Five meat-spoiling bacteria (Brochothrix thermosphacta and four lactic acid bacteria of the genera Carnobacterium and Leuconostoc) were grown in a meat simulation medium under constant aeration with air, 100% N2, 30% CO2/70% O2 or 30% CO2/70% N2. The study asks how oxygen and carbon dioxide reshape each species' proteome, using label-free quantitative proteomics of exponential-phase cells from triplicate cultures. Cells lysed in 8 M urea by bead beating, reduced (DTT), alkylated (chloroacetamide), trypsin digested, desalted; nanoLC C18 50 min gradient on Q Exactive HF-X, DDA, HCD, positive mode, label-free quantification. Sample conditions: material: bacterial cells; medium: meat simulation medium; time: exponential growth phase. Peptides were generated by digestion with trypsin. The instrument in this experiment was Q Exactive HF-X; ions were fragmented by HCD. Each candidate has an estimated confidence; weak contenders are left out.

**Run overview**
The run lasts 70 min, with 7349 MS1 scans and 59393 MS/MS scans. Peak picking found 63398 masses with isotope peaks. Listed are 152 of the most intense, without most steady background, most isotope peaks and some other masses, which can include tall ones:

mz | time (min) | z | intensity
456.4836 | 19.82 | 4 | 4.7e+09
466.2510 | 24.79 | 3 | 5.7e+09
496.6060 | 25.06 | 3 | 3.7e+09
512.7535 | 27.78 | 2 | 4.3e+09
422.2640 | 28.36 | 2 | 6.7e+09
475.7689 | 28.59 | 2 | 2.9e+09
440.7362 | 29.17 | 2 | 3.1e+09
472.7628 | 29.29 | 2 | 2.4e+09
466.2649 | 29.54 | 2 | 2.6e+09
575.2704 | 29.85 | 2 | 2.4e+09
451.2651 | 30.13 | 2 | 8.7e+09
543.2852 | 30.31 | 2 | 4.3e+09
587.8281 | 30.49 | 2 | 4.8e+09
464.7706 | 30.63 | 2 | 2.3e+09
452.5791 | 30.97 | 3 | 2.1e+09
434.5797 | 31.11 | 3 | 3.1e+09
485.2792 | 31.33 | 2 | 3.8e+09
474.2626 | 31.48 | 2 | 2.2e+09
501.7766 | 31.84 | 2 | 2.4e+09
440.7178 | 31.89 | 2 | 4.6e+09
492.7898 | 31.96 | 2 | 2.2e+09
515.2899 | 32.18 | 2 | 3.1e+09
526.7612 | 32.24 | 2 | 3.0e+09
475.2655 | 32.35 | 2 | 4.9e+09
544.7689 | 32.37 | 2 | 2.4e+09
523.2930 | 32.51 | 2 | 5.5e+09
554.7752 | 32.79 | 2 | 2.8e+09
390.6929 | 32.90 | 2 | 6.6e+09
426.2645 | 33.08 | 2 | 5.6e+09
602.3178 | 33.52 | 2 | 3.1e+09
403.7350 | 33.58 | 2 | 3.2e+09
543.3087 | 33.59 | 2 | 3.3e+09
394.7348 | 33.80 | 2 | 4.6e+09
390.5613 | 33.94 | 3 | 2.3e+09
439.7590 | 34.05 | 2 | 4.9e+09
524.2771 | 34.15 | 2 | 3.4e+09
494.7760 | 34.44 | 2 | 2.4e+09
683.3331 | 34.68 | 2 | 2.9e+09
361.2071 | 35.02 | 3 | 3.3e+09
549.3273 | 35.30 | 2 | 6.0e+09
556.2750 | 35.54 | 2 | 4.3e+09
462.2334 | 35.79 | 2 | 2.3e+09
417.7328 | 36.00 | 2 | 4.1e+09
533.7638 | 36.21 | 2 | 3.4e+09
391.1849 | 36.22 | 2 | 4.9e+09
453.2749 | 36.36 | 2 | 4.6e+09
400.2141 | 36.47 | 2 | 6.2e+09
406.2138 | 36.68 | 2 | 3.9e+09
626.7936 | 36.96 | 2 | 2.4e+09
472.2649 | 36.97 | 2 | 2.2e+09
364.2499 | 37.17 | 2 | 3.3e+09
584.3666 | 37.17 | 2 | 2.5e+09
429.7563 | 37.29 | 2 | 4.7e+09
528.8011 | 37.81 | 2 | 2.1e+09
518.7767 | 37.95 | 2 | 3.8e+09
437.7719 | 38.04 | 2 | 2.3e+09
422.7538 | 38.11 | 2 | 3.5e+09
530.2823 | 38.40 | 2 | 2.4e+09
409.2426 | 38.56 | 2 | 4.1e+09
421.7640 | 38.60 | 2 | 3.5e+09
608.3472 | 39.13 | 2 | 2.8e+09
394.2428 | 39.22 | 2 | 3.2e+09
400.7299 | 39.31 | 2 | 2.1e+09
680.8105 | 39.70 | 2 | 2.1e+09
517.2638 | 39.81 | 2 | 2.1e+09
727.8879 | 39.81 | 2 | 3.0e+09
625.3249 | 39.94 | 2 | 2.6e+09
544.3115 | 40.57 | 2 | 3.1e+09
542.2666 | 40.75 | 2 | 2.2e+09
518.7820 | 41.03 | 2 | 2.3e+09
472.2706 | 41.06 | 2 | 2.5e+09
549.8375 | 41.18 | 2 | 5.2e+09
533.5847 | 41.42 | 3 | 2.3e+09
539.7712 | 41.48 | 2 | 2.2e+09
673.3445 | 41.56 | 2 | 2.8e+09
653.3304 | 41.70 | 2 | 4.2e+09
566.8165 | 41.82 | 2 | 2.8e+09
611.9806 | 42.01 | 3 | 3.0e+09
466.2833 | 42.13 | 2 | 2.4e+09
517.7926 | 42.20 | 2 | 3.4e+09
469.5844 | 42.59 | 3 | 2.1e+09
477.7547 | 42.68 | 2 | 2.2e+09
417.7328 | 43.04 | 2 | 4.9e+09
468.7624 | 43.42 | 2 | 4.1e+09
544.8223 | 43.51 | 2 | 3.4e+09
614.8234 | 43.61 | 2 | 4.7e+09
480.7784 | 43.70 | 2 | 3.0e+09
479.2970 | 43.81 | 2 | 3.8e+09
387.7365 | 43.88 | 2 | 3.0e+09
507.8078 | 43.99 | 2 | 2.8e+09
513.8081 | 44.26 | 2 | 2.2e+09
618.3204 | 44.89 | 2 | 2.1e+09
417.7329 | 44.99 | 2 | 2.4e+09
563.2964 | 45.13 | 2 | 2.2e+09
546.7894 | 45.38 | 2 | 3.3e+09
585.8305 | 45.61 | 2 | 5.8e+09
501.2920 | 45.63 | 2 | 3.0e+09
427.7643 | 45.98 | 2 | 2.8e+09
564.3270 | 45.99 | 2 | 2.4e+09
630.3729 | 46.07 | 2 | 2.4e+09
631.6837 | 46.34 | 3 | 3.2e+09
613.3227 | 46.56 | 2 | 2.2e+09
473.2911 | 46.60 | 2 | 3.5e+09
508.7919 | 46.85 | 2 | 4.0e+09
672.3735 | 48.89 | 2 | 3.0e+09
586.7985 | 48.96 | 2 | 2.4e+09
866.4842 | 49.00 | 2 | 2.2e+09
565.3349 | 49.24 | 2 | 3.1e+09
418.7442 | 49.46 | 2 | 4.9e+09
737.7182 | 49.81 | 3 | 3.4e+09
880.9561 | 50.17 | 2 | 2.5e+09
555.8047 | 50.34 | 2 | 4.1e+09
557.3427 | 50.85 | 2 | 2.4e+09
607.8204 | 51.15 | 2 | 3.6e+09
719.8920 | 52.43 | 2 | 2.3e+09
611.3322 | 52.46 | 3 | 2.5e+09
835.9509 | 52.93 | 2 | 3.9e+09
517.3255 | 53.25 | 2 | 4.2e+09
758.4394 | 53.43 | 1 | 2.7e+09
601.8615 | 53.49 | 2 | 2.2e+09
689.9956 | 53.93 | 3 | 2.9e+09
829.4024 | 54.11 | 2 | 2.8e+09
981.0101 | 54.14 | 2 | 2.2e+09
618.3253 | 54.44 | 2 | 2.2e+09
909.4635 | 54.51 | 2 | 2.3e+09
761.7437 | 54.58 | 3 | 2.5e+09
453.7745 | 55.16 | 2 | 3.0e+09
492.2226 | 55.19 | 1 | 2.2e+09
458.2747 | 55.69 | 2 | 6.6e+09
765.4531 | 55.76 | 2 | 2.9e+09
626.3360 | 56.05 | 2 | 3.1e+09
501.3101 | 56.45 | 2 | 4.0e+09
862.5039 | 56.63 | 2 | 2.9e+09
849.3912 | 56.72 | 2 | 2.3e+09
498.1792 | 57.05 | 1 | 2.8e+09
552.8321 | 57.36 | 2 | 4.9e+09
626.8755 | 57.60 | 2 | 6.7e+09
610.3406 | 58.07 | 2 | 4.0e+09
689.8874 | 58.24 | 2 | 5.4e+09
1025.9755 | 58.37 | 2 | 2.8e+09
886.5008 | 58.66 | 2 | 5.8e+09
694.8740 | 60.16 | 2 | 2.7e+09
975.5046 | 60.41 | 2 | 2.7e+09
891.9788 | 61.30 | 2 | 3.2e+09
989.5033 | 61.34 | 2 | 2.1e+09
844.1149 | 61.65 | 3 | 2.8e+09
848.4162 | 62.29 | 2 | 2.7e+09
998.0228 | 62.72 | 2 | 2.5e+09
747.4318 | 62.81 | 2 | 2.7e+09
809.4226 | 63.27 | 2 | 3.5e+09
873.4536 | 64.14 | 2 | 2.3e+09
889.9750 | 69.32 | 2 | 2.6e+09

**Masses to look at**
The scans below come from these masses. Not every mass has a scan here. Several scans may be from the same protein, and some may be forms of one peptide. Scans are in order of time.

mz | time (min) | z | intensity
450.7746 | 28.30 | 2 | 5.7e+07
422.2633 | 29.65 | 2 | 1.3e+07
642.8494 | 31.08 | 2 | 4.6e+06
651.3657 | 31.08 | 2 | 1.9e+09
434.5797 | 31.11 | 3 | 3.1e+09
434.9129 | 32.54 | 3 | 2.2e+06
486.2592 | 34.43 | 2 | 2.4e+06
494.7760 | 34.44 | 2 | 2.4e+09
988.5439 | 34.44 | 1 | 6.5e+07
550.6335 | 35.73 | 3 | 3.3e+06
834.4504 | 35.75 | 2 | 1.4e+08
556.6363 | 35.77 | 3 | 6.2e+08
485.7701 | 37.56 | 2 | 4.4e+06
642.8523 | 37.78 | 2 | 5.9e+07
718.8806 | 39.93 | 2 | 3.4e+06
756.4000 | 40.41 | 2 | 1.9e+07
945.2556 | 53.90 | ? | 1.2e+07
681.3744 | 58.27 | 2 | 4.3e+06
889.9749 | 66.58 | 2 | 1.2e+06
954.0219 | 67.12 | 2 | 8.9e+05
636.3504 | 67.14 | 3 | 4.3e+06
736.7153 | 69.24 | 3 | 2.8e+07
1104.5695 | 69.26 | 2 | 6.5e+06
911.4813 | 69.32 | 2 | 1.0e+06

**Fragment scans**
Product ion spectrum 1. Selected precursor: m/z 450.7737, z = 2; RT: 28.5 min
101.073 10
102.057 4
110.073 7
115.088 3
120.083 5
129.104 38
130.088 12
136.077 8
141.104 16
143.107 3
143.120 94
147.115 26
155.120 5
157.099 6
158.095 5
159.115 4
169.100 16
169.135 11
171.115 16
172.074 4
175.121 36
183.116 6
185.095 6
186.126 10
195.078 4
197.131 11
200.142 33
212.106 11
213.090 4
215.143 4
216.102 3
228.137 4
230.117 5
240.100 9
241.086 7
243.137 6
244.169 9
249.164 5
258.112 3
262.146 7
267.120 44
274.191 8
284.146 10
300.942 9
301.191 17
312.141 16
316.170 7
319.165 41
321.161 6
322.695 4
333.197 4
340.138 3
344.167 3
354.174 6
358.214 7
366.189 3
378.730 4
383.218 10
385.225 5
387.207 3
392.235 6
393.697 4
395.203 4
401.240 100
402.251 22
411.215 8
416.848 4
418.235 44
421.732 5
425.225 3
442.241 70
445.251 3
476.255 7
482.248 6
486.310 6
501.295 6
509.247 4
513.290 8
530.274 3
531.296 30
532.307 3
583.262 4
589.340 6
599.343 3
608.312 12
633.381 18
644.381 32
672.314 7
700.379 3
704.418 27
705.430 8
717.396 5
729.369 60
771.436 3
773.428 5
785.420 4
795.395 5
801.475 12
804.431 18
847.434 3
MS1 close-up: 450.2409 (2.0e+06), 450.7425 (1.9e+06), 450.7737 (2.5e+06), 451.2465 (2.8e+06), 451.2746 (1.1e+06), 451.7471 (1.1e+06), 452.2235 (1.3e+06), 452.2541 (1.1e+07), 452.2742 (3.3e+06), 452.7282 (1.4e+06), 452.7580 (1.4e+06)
Candidates:
* VPAFK[+57.0215]PGK (confidence 0.75)
Ions assigned:
| m/z | ion |
|---|---|
| 120.083 | F immonium |
| 129.104 | y1-H2O |
| 130.088 | y1-NH3 |
| 147.115 | y1 |
| 169.135 | a2 |
| 186.126 | y2-H2O |
| 197.131 | b2 |
| 301.191 | y3 |
| 401.240 | y7++ |
| 486.310 | y4 |
| 633.381 | y5 |
| 704.418 | y6 |
| 801.475 | y7 |

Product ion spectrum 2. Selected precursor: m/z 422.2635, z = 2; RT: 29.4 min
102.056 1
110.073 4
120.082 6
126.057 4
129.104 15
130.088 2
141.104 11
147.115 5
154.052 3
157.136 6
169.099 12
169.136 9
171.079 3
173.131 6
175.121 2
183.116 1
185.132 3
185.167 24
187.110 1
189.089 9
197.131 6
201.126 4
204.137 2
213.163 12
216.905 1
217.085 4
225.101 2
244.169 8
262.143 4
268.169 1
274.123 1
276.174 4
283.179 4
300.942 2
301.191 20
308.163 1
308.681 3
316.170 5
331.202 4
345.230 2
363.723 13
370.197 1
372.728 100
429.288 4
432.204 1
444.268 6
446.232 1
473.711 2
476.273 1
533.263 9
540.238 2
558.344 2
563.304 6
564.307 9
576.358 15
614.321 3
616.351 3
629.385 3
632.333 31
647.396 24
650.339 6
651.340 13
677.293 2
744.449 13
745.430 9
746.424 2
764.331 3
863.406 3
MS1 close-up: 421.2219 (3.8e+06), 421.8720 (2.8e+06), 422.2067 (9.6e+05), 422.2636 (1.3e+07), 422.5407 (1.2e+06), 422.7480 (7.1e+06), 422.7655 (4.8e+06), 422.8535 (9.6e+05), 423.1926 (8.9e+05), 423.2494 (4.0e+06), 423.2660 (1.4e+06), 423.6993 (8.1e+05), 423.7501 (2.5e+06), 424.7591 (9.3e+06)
Candidates:
* VPAFKPGK (confidence 0.99)
Ions assigned:
| m/z | ion |
|---|---|
| 120.082 | F immonium |
| 129.104 | y1-H2O |
| 130.088 | y1-NH3 |
| 141.104 | PA-CO internal |
| 147.115 | y1 |
| 169.099 | PA internal |
| 169.136 | a2 |
| 187.110 | y2-NH3 |
| 197.131 | b2 |
| 204.137 | y2 |
| 268.169 | b3 |
| 276.174 | FK internal |
| 283.179 | y3-H2O |
| 301.191 | y3 |
| 316.170 | PAF internal |
| 372.728 | y7++ |
| 429.288 | y4 |
| 444.268 | PAFK internal |
| 576.358 | y5 |
| 647.396 | y6 |
| 744.449 | y7 |
Likely interfering peptide: SEAIVSHYDDK (3+), giving b2 217.085, y2 262.143, y4 540.238, y5 677.293, y6 764.331, y7 863.406

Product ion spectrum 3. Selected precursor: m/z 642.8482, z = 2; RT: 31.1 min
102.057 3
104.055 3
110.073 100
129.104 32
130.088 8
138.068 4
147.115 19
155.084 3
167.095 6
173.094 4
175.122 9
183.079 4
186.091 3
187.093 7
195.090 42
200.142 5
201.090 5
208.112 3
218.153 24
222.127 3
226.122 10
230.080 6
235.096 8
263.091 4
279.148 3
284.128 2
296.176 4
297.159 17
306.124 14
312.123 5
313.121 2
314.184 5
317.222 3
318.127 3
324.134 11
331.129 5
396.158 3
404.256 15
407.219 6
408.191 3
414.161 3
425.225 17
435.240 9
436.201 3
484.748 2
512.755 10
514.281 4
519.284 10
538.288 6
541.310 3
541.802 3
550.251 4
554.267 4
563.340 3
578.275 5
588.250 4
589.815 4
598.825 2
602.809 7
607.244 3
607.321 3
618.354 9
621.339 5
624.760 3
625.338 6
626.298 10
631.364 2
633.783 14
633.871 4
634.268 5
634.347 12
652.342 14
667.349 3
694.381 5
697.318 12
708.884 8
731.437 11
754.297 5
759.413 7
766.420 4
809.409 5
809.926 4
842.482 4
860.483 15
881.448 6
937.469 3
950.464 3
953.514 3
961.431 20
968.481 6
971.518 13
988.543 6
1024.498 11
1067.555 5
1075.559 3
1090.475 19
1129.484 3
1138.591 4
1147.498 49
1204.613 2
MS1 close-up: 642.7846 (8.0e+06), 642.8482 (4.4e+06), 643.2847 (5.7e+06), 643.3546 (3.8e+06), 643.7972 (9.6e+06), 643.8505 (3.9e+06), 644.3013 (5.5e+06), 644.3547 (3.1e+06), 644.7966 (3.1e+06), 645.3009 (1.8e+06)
Candidates:
* ANKQ[-17.0265]ELVDSVAK (confidence 0.70)
* AN[-17.0265]KQELVDSVAK (confidence 0.05)
Same sequence; the site is what is uncertain.
Ions assigned under the best match:
| m/z | ion |
|---|---|
| 102.057 | E immonium |
| 129.104 | y1-H2O |
| 130.088 | y1-NH3 |
| 147.115 | y1 |
| 186.091 | b2 |
| 200.142 | y2-H2O |
| 218.153 | y2 |
| 296.176 | b3-H2O |
| 297.159 | b3-NH3 |
| 314.184 | b3 |
| 317.222 | y3 |
| 404.256 | y4 |
| 408.191 | b4-NH3 |
| 425.225 | b4 |
| 484.748 | b9++ |
| 519.284 | y5 |
| 541.310 | y10-H2O++ |
| 541.802 | y10-NH3++ |
| 554.267 | b5 |
| 598.825 | y11-NH3++ |
| 618.354 | y6 |
| 667.349 | b6 |
| 731.437 | y7 |
| 766.420 | b7 |
| 860.483 | y8 |
| 881.448 | b8 |
| 950.464 | b9-H2O |
| 953.514 | y9-H2O |
| 968.481 | b9 |
| 971.518 | y9 |
| 1067.555 | b10 |
| 1138.591 | b11 |

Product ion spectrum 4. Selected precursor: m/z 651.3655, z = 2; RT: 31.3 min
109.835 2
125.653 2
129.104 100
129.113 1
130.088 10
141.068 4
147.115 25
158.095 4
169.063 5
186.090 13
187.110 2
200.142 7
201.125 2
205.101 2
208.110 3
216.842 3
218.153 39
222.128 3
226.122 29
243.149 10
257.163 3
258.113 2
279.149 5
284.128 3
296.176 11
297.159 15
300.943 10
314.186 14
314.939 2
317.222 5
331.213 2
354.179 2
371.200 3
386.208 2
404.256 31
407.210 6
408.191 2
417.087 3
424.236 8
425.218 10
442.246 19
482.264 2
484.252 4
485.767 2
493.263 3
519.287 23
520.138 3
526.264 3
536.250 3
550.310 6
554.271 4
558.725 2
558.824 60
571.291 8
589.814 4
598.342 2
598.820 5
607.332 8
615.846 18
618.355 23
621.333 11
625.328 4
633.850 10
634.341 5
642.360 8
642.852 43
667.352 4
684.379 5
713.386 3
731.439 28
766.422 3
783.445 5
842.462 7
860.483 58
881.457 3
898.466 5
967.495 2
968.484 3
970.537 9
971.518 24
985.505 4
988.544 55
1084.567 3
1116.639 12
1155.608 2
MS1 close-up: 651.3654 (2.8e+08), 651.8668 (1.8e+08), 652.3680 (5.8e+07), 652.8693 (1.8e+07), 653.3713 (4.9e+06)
Candidates:
* ANKQELVDSVAK (confidence 0.99)
Ions assigned:
| m/z | ion |
|---|---|
| 129.104 | y1-H2O |
| 130.088 | y1-NH3 |
| 147.115 | y1 |
| 158.095 | a2 |
| 169.063 | b2-NH3 |
| 186.090 | b2 |
| 187.110 | SV internal |
| 200.142 | y2-H2O |
| 201.125 | y2-NH3 |
| 218.153 | y2 |
| 243.149 | NK internal |
| 257.163 | KQ internal |
| 258.113 | QE internal |
| 296.176 | b3-H2O |
| 297.159 | b3-NH3 |
| 314.186 | b3 |
| 317.222 | y3 |
| 371.200 | QEL internal |
| 386.208 | KQE internal |
| 404.256 | y4 |
| 424.236 | b4-H2O |
| 425.218 | b4-NH3 |
| 442.246 | b4 |
| 484.252 | b9-H2O++ |
| 485.767 | y9-H2O++ |
| 519.287 | y5 |
| 550.310 | y10-NH3++ |
| 558.824 | y10++ |
| 571.291 | b5 |
| 607.332 | y11-NH3++ |
| 615.846 | y11++ |
| 618.355 | y6 |
| 642.360 | parent-H2O++ |
| 642.852 | parent-NH3++ |
| 667.352 | b6-NH3 |
| 684.379 | b6 |
| 731.439 | y7 |
| 766.422 | b7-NH3 |
| 783.445 | b7 |
| 860.483 | y8 |
| 898.466 | b8 |
| 967.495 | b9-H2O |
| 968.484 | b9-NH3 |
| 970.537 | y9-H2O |
| 971.518 | y9-NH3 |
| 985.505 | b9 |
| 988.544 | y9 |
| 1084.567 | b10 |
| 1116.639 | y10 |
| 1155.608 | b11 |

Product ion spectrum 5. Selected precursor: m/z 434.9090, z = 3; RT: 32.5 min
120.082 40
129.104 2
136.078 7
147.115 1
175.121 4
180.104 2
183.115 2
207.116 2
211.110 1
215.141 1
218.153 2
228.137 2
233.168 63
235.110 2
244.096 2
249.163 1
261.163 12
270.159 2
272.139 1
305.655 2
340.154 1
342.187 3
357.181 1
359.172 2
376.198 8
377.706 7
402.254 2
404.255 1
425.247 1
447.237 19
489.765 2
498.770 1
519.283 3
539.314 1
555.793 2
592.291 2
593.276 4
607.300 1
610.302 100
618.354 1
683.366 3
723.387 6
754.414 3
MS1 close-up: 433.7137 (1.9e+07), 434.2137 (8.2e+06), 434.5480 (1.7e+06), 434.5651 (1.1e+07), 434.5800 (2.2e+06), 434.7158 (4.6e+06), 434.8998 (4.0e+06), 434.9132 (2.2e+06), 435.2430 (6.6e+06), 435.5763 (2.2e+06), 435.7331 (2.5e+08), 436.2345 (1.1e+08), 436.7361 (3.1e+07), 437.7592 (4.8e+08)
Relative to scan 4, the neutral mass is about 0.99 Da heavier. Shared peaks include that scan's y1, y2, y4, y5 and y6.
Candidates:
* AN[+0.9840]KQELVDSVAK (confidence 0.55)
* ANKQ[+0.9840]ELVDSVAK (confidence 0.05)
* ANKQELVDSVAK selected as M+1 (confidence 0.05)
Ions assigned under the best match:
| m/z | ion |
|---|---|
| 129.104 | y1-H2O |
| 147.115 | y1 |
| 218.153 | y2 |
| 404.255 | y4 |
| 519.283 | y5 |
| 618.354 | y6 |

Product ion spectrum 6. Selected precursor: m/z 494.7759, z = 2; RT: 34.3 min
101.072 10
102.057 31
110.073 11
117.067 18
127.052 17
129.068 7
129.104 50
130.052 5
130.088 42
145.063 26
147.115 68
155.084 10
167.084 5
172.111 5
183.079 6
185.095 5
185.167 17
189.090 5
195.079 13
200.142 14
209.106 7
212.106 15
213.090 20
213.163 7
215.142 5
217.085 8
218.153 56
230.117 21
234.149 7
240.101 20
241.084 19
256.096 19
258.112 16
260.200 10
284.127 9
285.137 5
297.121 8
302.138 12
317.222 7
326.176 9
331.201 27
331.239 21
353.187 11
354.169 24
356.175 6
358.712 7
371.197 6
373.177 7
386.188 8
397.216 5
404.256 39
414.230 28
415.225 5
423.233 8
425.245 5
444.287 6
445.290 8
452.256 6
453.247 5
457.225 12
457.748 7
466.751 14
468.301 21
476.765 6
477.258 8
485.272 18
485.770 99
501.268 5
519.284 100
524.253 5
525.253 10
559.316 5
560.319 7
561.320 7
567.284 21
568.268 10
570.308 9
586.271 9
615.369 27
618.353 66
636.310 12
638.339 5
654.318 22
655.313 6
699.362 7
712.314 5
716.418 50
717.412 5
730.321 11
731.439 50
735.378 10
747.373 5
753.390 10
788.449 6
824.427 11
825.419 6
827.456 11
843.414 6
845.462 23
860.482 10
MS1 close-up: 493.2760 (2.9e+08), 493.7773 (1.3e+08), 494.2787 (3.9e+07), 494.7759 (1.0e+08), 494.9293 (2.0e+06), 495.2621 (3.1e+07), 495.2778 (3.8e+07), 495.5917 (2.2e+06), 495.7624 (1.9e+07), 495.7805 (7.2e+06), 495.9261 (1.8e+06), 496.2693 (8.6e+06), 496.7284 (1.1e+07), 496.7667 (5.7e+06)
Against scan 4, this peptide measures about 313.18 Da lighter. The peaks in common include scan 4's y1, y2, y3, y4, y5, y6, y7 and y8. Moved by the same mass: that scan's b5 to 258.112 (b2 here), b6 to 371.197 (b3 here).
Candidates:
* QELVDSVAK (confidence 0.99)
Ions assigned:
| m/z | ion |
|---|---|
| 101.072 | a1 |
| 102.057 | E immonium |
| 129.104 | y1-H2O |
| 130.088 | y1-NH3 |
| 147.115 | y1 |
| 185.167 | LV-CO internal |
| 200.142 | y2-H2O |
| 213.163 | LV internal |
| 218.153 | y2 |
| 230.117 | a2 |
| 240.101 | b2-H2O |
| 241.084 | b2-NH3 |
| 258.112 | b2 |
| 284.127 | VDS-H2O internal |
| 302.138 | VDS internal |
| 317.222 | y3 |
| 353.187 | b3-H2O |
| 354.169 | b3-NH3 |
| 371.197 | b3 |
| 373.177 | DSVA internal |
| 404.256 | y4 |
| 415.225 | LVDS internal |
| 452.256 | b4-H2O |
| 485.770 | parent-H2O++ |
| 501.268 | y5-H2O |
| 519.284 | y5 |
| 567.284 | b5-H2O |
| 568.268 | b5-NH3 |
| 618.353 | y6 |
| 654.318 | b6-H2O |
| 731.439 | y7 |
| 753.390 | b7-H2O |
| 824.427 | b8-H2O |
| 860.482 | y8 |

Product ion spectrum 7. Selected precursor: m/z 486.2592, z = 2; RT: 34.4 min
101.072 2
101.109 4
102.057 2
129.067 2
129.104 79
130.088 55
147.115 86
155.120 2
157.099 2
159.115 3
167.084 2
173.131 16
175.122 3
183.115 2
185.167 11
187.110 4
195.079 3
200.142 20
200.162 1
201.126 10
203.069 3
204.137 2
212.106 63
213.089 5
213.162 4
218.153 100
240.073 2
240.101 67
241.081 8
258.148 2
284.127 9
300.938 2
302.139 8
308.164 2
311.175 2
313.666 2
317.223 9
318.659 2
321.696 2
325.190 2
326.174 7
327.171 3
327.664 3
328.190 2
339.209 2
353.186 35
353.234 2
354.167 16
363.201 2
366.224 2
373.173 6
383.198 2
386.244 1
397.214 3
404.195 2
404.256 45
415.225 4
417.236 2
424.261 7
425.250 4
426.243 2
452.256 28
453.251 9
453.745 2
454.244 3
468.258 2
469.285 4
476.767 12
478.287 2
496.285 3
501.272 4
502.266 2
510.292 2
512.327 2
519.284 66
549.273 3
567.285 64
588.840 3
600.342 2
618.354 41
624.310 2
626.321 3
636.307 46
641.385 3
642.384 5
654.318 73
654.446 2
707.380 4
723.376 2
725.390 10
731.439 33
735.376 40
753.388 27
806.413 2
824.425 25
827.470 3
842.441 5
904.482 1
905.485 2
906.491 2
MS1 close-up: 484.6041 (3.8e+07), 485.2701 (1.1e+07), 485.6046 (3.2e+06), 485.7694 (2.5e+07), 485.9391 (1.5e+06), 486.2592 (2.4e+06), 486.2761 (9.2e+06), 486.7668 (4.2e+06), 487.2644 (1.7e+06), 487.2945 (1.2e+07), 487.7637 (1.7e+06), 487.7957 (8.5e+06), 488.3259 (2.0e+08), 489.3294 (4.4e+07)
Relative to scan 6, the neutral mass is about 17.03 Da lighter. The peaks in common include that scan's y1, y2, y3, y4, y5, y6 and y7. Moved by the same mass: scan 6's b3 to 354.167.
Candidates:
* [-17.0265]-QELVDSVAK (confidence 0.90)
Ions assigned:
| m/z | ion |
|---|---|
| 101.072 | Q immonium |
| 101.109 | K immonium |
| 102.057 | E immonium |
| 129.104 | y1-H2O |
| 130.088 | y1-NH3 |
| 147.115 | y1 |
| 200.142 | y2-H2O |
| 201.126 | y2-NH3 |
| 213.089 | a2 |
| 218.153 | y2 |
| 258.148 | SVA internal |
| 284.127 | VDS-H2O internal |
| 302.139 | VDS internal |
| 317.223 | y3 |
| 326.174 | a3 |
| 328.190 | LVD internal |
| 354.167 | b3 |
| 366.224 | y7++ |
| 386.244 | y4-H2O |
| 404.256 | y4 |
| 415.225 | LVDS internal |
| 501.272 | y5-H2O |
| 519.284 | y5 |
| 600.342 | y6-H2O |
| 618.354 | y6 |
| 731.439 | y7 |

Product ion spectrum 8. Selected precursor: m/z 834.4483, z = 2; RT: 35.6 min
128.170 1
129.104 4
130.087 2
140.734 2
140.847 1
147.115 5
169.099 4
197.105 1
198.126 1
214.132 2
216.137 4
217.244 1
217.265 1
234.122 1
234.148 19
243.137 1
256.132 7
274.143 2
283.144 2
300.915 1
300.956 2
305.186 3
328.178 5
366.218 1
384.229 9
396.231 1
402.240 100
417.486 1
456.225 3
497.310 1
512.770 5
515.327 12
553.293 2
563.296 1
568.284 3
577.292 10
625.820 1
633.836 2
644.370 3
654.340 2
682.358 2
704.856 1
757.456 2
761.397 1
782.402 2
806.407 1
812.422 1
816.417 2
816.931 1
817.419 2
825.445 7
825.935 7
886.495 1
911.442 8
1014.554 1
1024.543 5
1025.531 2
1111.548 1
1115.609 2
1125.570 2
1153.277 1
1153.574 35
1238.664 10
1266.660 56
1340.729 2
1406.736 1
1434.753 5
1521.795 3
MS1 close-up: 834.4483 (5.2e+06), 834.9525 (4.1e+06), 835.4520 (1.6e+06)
Candidates:
* GRNPQTGAEIEIPASK (confidence 0.99)
Ions assigned:
| m/z | ion |
|---|---|
| 129.104 | y1-H2O |
| 130.087 | y1-NH3 |
| 147.115 | y1 |
| 169.099 | PA internal |
| 197.105 | b2-NH3 |
| 214.132 | b2 |
| 216.137 | y2-H2O |
| 234.148 | y2 |
| 243.137 | EI internal |
| 256.132 | PAS internal |
| 305.186 | y3 |
| 328.178 | b3 |
| 384.229 | y4-H2O |
| 402.240 | y4 |
| 456.225 | b9++ |
| 497.310 | y5-H2O |
| 512.770 | b10++ |
| 515.327 | y5 |
| 553.293 | b5 |
| 568.284 | b11-H2O++ |
| 577.292 | b11++ |
| 633.836 | b12++ |
| 644.370 | y6 |
| 654.340 | b6 |
| 682.358 | b13++ |
| 757.456 | y7 |
| 761.397 | b15++ |
| 782.402 | b8 |
| 825.445 | parent-H2O++ |
| 825.935 | parent-NH3++ |
| 886.495 | y8 |
| 911.442 | b9 |
| 1014.554 | y10 |
| 1024.543 | b10 |
| 1115.609 | y11 |
| 1153.574 | b11 |
| 1238.664 | a12 |
| 1266.660 | b12 |
| 1340.729 | y13 |
| 1434.753 | b14 |
| 1521.795 | b15 |

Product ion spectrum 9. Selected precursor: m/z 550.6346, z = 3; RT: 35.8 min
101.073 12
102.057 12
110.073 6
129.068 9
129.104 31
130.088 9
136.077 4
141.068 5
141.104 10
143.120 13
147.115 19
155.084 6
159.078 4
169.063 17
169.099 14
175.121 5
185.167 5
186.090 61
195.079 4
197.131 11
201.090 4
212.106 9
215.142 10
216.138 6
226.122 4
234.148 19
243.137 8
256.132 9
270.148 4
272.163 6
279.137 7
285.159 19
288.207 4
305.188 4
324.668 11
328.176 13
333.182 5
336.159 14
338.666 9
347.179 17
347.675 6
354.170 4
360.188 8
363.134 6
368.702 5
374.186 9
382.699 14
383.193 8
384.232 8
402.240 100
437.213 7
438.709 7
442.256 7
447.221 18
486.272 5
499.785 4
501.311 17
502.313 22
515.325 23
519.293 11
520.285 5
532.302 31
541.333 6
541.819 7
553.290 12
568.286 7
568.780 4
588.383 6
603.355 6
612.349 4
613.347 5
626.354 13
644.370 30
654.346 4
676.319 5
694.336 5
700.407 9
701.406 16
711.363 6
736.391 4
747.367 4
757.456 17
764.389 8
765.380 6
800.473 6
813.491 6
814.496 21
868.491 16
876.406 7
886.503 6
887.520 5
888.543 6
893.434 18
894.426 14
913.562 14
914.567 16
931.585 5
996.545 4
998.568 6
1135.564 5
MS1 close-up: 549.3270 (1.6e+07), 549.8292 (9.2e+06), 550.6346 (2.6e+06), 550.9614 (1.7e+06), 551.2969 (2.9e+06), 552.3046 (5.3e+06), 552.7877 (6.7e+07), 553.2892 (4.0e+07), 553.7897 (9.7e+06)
Candidates:
* GRNPQT[-18.0106]GAEIEIPASK (confidence 0.35)
Ions assigned:
| m/z | ion |
|---|---|
| 101.073 | Q immonium |
| 102.057 | E immonium |
| 129.104 | y1-H2O |
| 130.088 | y1-NH3 |
| 147.115 | y1 |
| 212.106 | T[-18.0106]GA internal |
| 216.138 | y2-H2O |
| 234.148 | y2 |
| 256.132 | PAS internal |
| 305.188 | y3 |
| 328.176 | b3 |
| 338.666 | b7-NH3++ |
| 347.179 | b7++ |
| 374.186 | b8-NH3++ |
| 382.699 | b8++ |
| 384.232 | y4-H2O |
| 402.240 | y4 |
| 438.709 | b9-NH3++ |
| 447.221 | b9++ |
| 515.325 | y5 |
| 553.290 | b5 |
| 568.286 | b11++ |
| 626.354 | y6-H2O |
| 644.370 | y6 |
| 676.319 | b7-NH3 |
| 736.391 | a8 |
| 747.367 | b8-NH3 |
| 757.456 | y7 |
| 764.389 | b8 |
| 868.491 | y8-H2O |
| 876.406 | b9-NH3 |
| 886.503 | y8 |
| 893.434 | b9 |
| 996.545 | y10-H2O |
| 1135.564 | b11 |

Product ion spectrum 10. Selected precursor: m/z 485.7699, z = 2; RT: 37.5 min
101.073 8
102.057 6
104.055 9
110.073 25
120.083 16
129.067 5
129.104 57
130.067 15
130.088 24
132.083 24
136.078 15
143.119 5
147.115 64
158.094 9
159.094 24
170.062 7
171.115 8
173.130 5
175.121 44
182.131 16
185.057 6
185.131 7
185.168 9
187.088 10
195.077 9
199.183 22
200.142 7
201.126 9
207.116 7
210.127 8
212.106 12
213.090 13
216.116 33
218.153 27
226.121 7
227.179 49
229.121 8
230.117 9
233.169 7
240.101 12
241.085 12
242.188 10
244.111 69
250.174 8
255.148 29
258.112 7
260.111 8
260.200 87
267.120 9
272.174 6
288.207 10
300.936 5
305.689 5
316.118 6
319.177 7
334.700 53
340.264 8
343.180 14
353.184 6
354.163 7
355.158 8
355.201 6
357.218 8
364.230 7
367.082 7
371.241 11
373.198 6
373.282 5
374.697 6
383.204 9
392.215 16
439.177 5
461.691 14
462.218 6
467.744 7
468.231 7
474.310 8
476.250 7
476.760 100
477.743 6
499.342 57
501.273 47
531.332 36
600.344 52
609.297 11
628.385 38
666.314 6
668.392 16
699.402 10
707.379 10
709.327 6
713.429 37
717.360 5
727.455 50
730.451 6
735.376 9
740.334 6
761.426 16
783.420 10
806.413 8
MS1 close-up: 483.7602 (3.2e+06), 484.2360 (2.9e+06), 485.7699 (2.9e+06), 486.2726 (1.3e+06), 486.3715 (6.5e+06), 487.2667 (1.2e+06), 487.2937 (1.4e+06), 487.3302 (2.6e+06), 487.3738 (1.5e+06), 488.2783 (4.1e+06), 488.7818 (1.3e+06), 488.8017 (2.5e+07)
Against scan 6, the neutral mass is about 18.01 Da lighter. Shared peaks include scan 6's b2, y1 and y2. Shifted by that mass: scan 6's y5 to 501.273, y6 to 600.344, y7 to 713.429.
Candidates:
* QELVD[-18.0106]SVAK (confidence 0.55)
* QELVDS[-18.0106]VAK (confidence 0.30)
Same sequence; the site is what is uncertain.
Ions assigned under the best match:
| m/z | ion |
|---|---|
| 101.073 | a1 |
| 102.057 | E immonium |
| 129.104 | y1-H2O |
| 130.088 | y1-NH3 |
| 147.115 | y1 |
| 200.142 | y2-H2O |
| 201.126 | y2-NH3 |
| 218.153 | y2 |
| 230.117 | a2 |
| 240.101 | b2-H2O |
| 241.085 | b2-NH3 |
| 258.112 | b2 |
| 353.184 | b3-H2O |
| 357.218 | y7++ |
| 476.760 | parent-H2O++ |
| 501.273 | y5 |
| 600.344 | y6 |
| 713.429 | y7 |
| 735.376 | b7-H2O |
| 806.413 | b8-H2O |

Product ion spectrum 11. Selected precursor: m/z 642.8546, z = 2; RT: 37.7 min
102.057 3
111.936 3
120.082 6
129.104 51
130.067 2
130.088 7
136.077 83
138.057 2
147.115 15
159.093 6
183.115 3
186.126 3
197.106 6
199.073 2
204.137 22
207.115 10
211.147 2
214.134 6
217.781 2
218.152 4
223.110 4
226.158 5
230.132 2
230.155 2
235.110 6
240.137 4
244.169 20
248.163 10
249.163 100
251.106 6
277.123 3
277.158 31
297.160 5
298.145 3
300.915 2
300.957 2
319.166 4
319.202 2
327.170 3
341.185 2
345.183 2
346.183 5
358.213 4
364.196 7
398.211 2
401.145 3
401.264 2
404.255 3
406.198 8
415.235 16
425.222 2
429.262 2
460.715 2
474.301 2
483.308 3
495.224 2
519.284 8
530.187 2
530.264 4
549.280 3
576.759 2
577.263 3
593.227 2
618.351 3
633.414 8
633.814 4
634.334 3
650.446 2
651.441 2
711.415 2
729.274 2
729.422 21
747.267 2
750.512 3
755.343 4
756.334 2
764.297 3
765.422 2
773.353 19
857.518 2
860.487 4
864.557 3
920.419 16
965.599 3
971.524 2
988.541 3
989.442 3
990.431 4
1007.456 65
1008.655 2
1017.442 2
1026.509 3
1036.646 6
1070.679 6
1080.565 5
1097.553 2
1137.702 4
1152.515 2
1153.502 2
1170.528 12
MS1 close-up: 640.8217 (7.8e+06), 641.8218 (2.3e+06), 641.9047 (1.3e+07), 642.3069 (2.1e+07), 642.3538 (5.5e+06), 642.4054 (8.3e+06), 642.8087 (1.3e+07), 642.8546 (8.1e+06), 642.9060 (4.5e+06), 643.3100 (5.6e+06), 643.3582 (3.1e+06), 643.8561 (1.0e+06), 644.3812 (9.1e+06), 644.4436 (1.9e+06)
Candidates:
* AN[-17.0265]KQELVDSVAK (confidence 0.30)
Ions assigned:
| m/z | ion |
|---|---|
| 102.057 | E immonium |
| 129.104 | y1-H2O |
| 130.088 | y1-NH3 |
| 147.115 | y1 |
| 218.152 | y2 |
| 297.160 | b3 |
| 404.255 | y4 |
| 425.222 | b4 |
| 519.284 | y5 |
| 618.351 | y6 |
| 634.334 | parent-NH3++ |
| 860.487 | y8 |
| 971.524 | y9-NH3 |
| 988.541 | y9 |

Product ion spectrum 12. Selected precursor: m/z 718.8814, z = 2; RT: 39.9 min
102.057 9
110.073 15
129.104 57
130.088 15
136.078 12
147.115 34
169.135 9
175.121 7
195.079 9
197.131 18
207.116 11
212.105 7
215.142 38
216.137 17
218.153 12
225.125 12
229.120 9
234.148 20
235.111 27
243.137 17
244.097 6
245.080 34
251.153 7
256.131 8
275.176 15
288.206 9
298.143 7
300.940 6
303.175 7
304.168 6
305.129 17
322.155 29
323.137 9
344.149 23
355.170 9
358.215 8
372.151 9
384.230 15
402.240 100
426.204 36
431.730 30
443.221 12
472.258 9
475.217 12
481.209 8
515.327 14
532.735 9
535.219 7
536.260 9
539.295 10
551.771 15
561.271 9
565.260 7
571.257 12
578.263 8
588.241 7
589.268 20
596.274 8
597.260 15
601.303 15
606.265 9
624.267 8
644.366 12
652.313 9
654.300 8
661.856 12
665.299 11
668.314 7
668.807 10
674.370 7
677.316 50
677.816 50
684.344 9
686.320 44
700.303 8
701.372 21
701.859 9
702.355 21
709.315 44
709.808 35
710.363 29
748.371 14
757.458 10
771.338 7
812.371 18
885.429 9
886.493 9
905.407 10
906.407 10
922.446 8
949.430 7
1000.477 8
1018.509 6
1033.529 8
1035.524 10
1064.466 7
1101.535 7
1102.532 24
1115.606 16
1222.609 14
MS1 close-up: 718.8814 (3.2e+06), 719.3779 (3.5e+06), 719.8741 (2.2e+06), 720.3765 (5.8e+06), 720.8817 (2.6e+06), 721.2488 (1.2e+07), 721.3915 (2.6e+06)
Candidates: no reliable match

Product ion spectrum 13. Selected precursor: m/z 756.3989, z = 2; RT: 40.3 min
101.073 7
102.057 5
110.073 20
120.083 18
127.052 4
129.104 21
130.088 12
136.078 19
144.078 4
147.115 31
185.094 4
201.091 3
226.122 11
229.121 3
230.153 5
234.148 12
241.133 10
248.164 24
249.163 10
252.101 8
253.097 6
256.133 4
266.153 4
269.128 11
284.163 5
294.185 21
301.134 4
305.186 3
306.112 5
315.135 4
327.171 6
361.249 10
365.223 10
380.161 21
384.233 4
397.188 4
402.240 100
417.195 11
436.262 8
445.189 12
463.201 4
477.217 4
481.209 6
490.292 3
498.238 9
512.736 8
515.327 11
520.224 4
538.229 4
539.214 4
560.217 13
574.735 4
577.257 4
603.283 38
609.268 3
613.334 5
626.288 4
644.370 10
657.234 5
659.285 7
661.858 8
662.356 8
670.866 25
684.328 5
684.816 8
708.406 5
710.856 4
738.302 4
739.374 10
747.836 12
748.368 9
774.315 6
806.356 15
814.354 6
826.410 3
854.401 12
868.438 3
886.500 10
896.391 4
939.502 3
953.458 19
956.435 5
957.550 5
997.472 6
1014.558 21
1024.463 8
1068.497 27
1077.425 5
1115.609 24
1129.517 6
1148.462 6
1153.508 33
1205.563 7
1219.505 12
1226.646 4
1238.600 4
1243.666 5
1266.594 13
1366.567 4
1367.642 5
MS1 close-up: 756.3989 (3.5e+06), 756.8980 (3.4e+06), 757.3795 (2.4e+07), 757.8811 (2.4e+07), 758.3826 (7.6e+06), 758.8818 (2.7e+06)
Compared with scan 8, the neutral mass is about 156.10 Da lighter. Recurring here: that scan's y2, y3, y4, y5, y6, y8, y10 and y11. Moved by the same mass: scan 8's b5 to 397.188 (b3 here), b6 to 498.238 (b4 here), b11 to 997.472 (b9 here).
Candidates:
* [+57.0215]-NPQTGAEIEIPASK (confidence 0.60)
Ions assigned:
| m/z | ion |
|---|---|
| 101.073 | Q immonium |
| 102.057 | E immonium |
| 129.104 | y1-H2O |
| 130.088 | y1-NH3 |
| 144.078 | a1 |
| 147.115 | y1 |
| 234.148 | y2 |
| 241.133 | a2 |
| 252.101 | b2-NH3 |
| 256.133 | PAS internal |
| 269.128 | b2 |
| 305.186 | y3 |
| 327.171 | PQT internal |
| 380.161 | b3-NH3 |
| 384.233 | y4-H2O |
| 397.188 | b3 |
| 402.240 | y4 |
| 481.209 | b4-NH3 |
| 498.238 | b4 |
| 515.327 | y5 |
| 538.229 | b5-NH3 |
| 609.268 | b6-NH3 |
| 613.334 | y12-H2O++ |
| 644.370 | y6 |
| 661.858 | y13-H2O++ |
| 662.356 | y13-NH3++ |
| 670.866 | y13++ |
| 886.500 | y8 |
| 997.472 | b9 |
| 1014.558 | y10 |
| 1115.609 | y11 |
| 1226.646 | y12-NH3 |
| 1243.666 | y12 |

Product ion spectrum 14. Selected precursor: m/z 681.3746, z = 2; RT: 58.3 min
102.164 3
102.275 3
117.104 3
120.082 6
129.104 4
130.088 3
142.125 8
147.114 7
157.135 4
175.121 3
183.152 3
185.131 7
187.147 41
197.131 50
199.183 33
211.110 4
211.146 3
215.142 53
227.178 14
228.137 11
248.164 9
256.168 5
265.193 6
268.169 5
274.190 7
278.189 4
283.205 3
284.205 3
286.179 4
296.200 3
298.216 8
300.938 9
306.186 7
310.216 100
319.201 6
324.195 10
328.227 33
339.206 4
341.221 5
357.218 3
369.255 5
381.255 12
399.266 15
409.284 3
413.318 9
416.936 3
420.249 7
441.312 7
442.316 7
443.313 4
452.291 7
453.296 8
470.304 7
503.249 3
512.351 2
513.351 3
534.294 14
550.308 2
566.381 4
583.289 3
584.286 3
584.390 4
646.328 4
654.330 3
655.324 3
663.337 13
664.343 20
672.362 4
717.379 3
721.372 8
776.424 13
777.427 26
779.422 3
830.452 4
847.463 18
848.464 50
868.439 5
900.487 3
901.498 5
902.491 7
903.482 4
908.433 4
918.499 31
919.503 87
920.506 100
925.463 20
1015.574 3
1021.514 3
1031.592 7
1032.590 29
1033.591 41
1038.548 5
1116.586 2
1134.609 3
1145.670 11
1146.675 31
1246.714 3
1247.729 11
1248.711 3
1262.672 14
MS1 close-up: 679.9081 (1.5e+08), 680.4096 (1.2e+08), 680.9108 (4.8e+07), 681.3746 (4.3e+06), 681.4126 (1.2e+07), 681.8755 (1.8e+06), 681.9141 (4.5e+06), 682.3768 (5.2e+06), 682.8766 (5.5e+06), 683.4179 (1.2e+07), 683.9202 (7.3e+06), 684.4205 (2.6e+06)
Candidates: unassigned

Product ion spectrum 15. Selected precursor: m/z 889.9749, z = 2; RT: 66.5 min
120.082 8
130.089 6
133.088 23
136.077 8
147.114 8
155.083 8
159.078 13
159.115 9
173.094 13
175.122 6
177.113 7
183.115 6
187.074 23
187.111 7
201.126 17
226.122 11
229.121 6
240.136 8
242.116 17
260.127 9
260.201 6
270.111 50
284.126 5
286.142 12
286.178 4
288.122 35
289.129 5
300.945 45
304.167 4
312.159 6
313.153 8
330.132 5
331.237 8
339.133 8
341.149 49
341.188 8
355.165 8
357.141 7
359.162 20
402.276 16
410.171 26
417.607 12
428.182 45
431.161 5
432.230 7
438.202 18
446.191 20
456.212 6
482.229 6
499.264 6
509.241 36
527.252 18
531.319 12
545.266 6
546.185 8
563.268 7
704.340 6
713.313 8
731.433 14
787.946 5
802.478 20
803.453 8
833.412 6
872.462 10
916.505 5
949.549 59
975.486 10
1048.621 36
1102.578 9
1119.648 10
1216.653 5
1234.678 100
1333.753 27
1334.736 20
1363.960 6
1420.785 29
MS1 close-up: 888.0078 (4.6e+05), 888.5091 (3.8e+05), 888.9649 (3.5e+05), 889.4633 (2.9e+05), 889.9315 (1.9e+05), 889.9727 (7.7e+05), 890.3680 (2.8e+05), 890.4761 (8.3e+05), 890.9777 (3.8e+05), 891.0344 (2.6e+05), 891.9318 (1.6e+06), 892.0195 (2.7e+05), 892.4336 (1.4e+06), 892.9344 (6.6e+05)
Candidates:
* DATASVDAVFASIEAALK (confidence 0.99)
Ions assigned:
| m/z | ion |
|---|---|
| 120.082 | F immonium |
| 130.089 | y1-NH3 |
| 147.114 | y1 |
| 155.083 | AT-H2O internal |
| 159.078 | a2 |
| 159.115 | SV-CO internal |
| 173.094 | AT internal |
| 183.115 | SI-H2O internal |
| 187.074 | b2 |
| 187.111 | SV internal |
| 201.126 | SI internal |
| 260.127 | a3 |
| 260.201 | y2 |
| 270.111 | b3-H2O |
| 286.142 | VDA internal |
| 288.122 | b3 |
| 331.237 | y3 |
| 341.149 | b4-H2O |
| 359.162 | b4 |
| 402.276 | y4 |
| 428.182 | b5-H2O |
| 446.191 | b5 |
| 527.252 | b6-H2O |
| 531.319 | y5 |
| 545.266 | b6 |
| 713.313 | b8-H2O |
| 731.433 | y7 |
| 787.946 | y16-H2O++ |
| 802.478 | y8 |
| 949.549 | y9 |
| 1048.621 | y10 |
| 1119.648 | y11 |
| 1216.653 | y12-H2O |
| 1234.678 | y12 |
| 1333.753 | y13 |
| 1420.785 | y14 |

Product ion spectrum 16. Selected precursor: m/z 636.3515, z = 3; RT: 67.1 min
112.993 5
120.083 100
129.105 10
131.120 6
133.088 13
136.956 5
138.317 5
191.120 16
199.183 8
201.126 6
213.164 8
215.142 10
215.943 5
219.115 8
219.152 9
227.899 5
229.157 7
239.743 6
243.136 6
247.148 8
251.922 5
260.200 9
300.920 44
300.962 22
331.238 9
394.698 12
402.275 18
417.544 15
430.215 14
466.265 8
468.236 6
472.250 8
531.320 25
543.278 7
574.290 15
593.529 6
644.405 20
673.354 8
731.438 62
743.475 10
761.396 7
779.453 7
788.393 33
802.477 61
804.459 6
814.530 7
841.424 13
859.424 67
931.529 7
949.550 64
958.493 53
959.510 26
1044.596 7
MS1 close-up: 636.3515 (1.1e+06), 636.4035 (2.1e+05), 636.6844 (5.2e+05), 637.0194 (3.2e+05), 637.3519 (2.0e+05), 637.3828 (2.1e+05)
Relative to scan 15, the neutral mass is about 128.10 Da heavier. Shared peaks include that scan's y2, y3, y4, y5, y7, y8 and y9. Shifted by that mass: scan 15's b5 to 574.290 (b6 here), b6 to 673.354 (b7 here).
Candidates:
* KDATASVDAVFASIEAALK (confidence 0.99)
Ions assigned:
| m/z | ion |
|---|---|
| 120.083 | F immonium |
| 129.105 | y1-H2O |
| 191.120 | FA-CO internal |
| 201.126 | SI internal |
| 215.142 | IE-CO internal |
| 219.115 | FA internal |
| 219.152 | VF-CO internal |
| 243.136 | IE internal |
| 247.148 | VF internal |
| 260.200 | y2 |
| 331.238 | y3 |
| 394.698 | b8++ |
| 402.275 | y4 |
| 430.215 | b9++ |
| 531.320 | y5 |
| 574.290 | b6 |
| 644.405 | y6 |
| 673.354 | b7 |
| 731.438 | y7 |
| 788.393 | b8 |
| 802.477 | y8 |
| 859.424 | b9 |
| 931.529 | y9-H2O |
| 949.550 | y9 |
| 958.493 | b10 |

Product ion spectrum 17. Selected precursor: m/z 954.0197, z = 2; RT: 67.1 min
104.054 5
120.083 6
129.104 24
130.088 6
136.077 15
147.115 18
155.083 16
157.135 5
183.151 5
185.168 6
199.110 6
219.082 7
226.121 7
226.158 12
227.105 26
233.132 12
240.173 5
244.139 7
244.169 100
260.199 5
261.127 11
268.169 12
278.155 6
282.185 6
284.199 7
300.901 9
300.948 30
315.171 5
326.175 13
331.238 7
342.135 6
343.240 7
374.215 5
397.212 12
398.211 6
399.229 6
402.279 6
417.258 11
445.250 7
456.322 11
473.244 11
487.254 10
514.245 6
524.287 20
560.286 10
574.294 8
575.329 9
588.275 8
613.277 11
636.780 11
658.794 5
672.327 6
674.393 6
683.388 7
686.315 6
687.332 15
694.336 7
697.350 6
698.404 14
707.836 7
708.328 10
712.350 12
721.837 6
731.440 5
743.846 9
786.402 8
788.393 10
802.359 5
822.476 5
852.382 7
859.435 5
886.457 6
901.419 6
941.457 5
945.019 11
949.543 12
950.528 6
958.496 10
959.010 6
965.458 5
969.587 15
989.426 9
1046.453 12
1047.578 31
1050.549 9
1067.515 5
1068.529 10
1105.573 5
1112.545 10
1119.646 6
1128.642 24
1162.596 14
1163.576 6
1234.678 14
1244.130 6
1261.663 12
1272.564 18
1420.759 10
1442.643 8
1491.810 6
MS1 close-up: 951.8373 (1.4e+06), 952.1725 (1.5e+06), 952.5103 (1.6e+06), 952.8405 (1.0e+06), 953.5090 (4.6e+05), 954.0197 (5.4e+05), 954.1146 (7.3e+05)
The same neutral mass as scan 16, at another charge and at about the same time. Shared peaks include scan 16's b8, b9, b10, y2, y3, y4, y7 and y9.
Candidates:
* KDATASVDAVFASIEAALK (confidence 0.99)
Ions assigned:
| m/z | ion |
|---|---|
| 120.083 | F immonium |
| 129.104 | y1-H2O |
| 130.088 | y1-NH3 |
| 147.115 | y1 |
| 226.121 | b2-H2O |
| 227.105 | b2-NH3 |
| 260.199 | y2 |
| 315.171 | b3 |
| 331.238 | y3 |
| 398.211 | b4-H2O |
| 402.279 | y4 |
| 487.254 | b5 |
| 574.294 | b6 |
| 731.440 | y7 |
| 788.393 | b8 |
| 859.435 | b9 |
| 941.457 | b10-NH3 |
| 945.019 | parent-H2O++ |
| 949.543 | y9 |
| 958.496 | b10 |
| 1105.573 | b11 |
| 1119.646 | y11 |
| 1234.678 | y12 |
| 1420.759 | y14 |
| 1491.810 | y15 |

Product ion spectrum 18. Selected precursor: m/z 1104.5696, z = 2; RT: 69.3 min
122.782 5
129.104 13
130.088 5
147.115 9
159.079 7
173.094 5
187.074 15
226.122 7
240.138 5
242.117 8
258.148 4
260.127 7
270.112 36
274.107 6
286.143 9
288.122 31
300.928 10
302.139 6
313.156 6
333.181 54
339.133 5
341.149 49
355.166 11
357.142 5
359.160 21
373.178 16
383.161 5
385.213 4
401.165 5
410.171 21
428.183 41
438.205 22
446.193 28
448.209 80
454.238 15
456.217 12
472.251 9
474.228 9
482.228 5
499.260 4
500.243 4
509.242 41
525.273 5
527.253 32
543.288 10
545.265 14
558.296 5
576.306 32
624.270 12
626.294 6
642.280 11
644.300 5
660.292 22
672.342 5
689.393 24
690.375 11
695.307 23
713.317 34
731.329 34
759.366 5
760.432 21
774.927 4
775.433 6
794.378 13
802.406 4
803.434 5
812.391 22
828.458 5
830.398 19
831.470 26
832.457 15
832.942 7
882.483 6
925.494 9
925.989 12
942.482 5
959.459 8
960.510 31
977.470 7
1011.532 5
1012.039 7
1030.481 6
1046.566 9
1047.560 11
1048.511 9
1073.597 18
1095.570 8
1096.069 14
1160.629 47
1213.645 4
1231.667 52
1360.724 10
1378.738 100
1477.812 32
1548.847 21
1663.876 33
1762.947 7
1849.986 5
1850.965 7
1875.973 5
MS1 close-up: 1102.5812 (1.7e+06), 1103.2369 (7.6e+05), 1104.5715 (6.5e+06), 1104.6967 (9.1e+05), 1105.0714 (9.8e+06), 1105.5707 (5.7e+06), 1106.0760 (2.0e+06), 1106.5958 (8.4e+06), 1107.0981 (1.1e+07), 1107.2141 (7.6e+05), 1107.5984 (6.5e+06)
Against scan 15, the neutral mass is about 429.19 Da heavier. Recurring here: that scan's b2, b3, b4, b5, b6 and y1. Moved by the same mass: that scan's y2 to 689.393 (y6 here), y3 to 760.432 (y7 here), y4 to 831.470 (y8 here), y5 to 960.510 (y9 here), y7 to 1160.629 (y11 here).
Candidates:
* DATASVDAVFASIEAALKN[+0.9840]GEK (confidence 0.99)
Ions assigned:
| m/z | ion |
|---|---|
| 129.104 | y1-H2O |
| 130.088 | y1-NH3 |
| 147.115 | y1 |
| 159.079 | a2 |
| 173.094 | AT internal |
| 187.074 | b2 |
| 258.148 | y2-H2O |
| 260.127 | a3 |
| 270.112 | b3-H2O |
| 286.143 | VDA internal |
| 288.122 | b3 |
| 302.139 | SVD internal |
| 333.181 | y3 |
| 341.149 | b4-H2O |
| 359.160 | b4 |
| 373.178 | ASVD internal |
| 385.213 | VDAV internal |
| 428.183 | b5-H2O |
| 446.193 | b5 |
| 448.209 | y4 |
| 527.253 | b6-H2O |
| 545.265 | b6 |
| 558.296 | y5-H2O |
| 576.306 | y5 |
| 642.280 | b7-H2O |
| 660.292 | b7 |
| 689.393 | y6 |
| 713.317 | b8-H2O |
| 731.329 | b8 |
| 760.432 | y7 |
| 774.927 | y15++ |
| 775.433 | y15++ iso1 |
| 802.406 | a9 |
| 812.391 | b9-H2O |
| 830.398 | b9 |
| 831.470 | y8 |
| 925.494 | y18++ |
| 925.989 | y18++ iso1 |
| 959.459 | b10-H2O |
| 960.510 | y9 |
| 977.470 | b10 |
| 1011.532 | y20++ |
| 1012.039 | y20++ iso1 |
| 1048.511 | b11 |
| 1073.597 | y10 |
| 1095.570 | parent-H2O++ |
| 1096.069 | parent-H2O++ iso1 |
| 1160.629 | y11 |
| 1231.667 | y12 |
| 1360.724 | y13-H2O |
| 1378.738 | y13 |
| 1477.812 | y14 |
| 1548.847 | y15 |
| 1663.876 | y16 |
| 1762.947 | y17 |
| 1849.986 | y18 |
| 1875.973 | b19 |

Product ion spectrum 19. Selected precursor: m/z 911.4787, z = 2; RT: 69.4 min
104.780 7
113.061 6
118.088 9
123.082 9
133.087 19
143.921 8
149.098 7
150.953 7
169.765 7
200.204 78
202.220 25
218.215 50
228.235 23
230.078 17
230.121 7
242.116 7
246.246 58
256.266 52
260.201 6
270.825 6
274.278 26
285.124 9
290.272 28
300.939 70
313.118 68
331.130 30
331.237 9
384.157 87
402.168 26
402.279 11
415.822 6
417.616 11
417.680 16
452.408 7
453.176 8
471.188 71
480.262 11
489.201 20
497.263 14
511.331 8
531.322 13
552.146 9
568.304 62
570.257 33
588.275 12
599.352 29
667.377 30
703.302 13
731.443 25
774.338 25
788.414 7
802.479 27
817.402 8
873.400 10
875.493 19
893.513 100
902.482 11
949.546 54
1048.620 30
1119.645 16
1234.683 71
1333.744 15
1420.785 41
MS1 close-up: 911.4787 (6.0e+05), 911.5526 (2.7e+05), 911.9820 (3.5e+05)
Relative to scan 15, this peptide measures about 43.01 Da heavier. The peaks in common include that scan's y7, y8, y9, y10, y11, y12, y13 and y14. Shifted by that mass: that scan's b2 to 230.078, b3 to 331.130, b4 to 402.168, b5 to 489.201, b6 to 588.275.
Candidates:
* [+43.0058]-DATASVDAVFASIEAALK (confidence 0.85)
Ions assigned:
| m/z | ion |
|---|---|
| 230.078 | b2 |
| 260.201 | y2 |
| 313.118 | b3-H2O |
| 331.130 | b3 |
| 331.237 | y3 |
| 384.157 | b4-H2O |
| 402.168 | b4 |
| 402.279 | y4 |
| 471.188 | b5-H2O |
| 489.201 | b5 |
| 531.322 | y5 |
| 570.257 | b6-H2O |
| 588.275 | b6 |
| 667.377 | y13++ |
| 703.302 | b7 |
| 731.443 | y7 |
| 774.338 | b8 |
| 788.414 | y16-NH3++ |
| 802.479 | y8 |
| 873.400 | b9 |
| 902.482 | parent-H2O++ |
| 949.546 | y9 |
| 1048.620 | y10 |
| 1119.645 | y11 |
| 1234.683 | y12 |
| 1333.744 | y13 |
| 1420.785 | y14 |

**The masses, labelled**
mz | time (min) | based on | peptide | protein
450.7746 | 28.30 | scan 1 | VPAFK[+57.0215]PGK (uncertain) | DNA-binding protein HU (A0A9Q3SYT1), if the peptide is right
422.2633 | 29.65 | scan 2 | VPAFKPGK | DNA-binding protein HU (A0A9Q3SYT1)
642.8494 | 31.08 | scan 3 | ANKQ[-17.0265]ELVDSVAK (uncertain) | DNA-binding protein HU (A0A9Q3SYT1), if the peptide is right
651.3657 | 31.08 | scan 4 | ANKQELVDSVAK | DNA-binding protein HU (A0A9Q3SYT1)
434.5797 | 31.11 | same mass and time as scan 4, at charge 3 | ANKQELVDSVAK | DNA-binding protein HU (A0A9Q3SYT1)
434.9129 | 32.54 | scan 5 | AN[+0.9840]KQELVDSVAK (uncertain) | DNA-binding protein HU (A0A9Q3SYT1), if the peptide is right
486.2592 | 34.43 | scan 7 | [-17.0265]-QELVDSVAK | DNA-binding protein HU (A0A9Q3SYT1)
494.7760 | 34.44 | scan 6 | QELVDSVAK | DNA-binding protein HU (A0A9Q3SYT1)
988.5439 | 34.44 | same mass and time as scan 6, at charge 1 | QELVDSVAK | DNA-binding protein HU (A0A9Q3SYT1)
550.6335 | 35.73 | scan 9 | GRNPQT[-18.0106]GAEIEIPASK (only a guess) | DNA-binding protein HU (A0A9Q3SYT1), if the peptide is right
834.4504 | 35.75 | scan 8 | GRNPQTGAEIEIPASK | DNA-binding protein HU (A0A9Q3SYT1)
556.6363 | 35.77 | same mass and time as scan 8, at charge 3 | GRNPQTGAEIEIPASK | DNA-binding protein HU (A0A9Q3SYT1)
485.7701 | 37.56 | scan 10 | QELVD[-18.0106]SVAK (site uncertain) | DNA-binding protein HU (A0A9Q3SYT1)
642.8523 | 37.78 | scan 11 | AN[-17.0265]KQELVDSVAK (only a guess) | DNA-binding protein HU (A0A9Q3SYT1), if the peptide is right
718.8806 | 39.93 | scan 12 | unlabelled | -
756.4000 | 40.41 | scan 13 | [+57.0215]-NPQTGAEIEIPASK (uncertain) | DNA-binding protein HU (A0A9Q3SYT1), if the peptide is right
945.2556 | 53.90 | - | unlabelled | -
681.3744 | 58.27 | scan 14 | unlabelled | -
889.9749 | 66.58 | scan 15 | DATASVDAVFASIEAALK | DNA-binding protein HU (A0A9Q3SYT1)
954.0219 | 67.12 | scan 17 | KDATASVDAVFASIEAALK | DNA-binding protein HU (A0A9Q3SYT1)
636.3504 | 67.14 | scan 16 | KDATASVDAVFASIEAALK | DNA-binding protein HU (A0A9Q3SYT1)
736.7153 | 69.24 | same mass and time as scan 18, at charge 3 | DATASVDAVFASIEAALKN[+0.9840]GEK | DNA-binding protein HU (A0A9Q3SYT1)
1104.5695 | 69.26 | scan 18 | DATASVDAVFASIEAALKN[+0.9840]GEK | DNA-binding protein HU (A0A9Q3SYT1)
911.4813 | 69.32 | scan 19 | [+43.0058]-DATASVDAVFASIEAALK | DNA-binding protein HU (A0A9Q3SYT1)

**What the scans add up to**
- Scans 2, 4, 6, 7, 8, 10, 15, 16, 17, 18 and 19: 7 peptides of DNA-binding protein HU (C122C_0588, A0A9Q3SYT1). These scans cover residues 2-13, 20-42 and 61-84 of its 91 residues. Scans 1, 3, 5, 9, 11 and 13 may belong here too.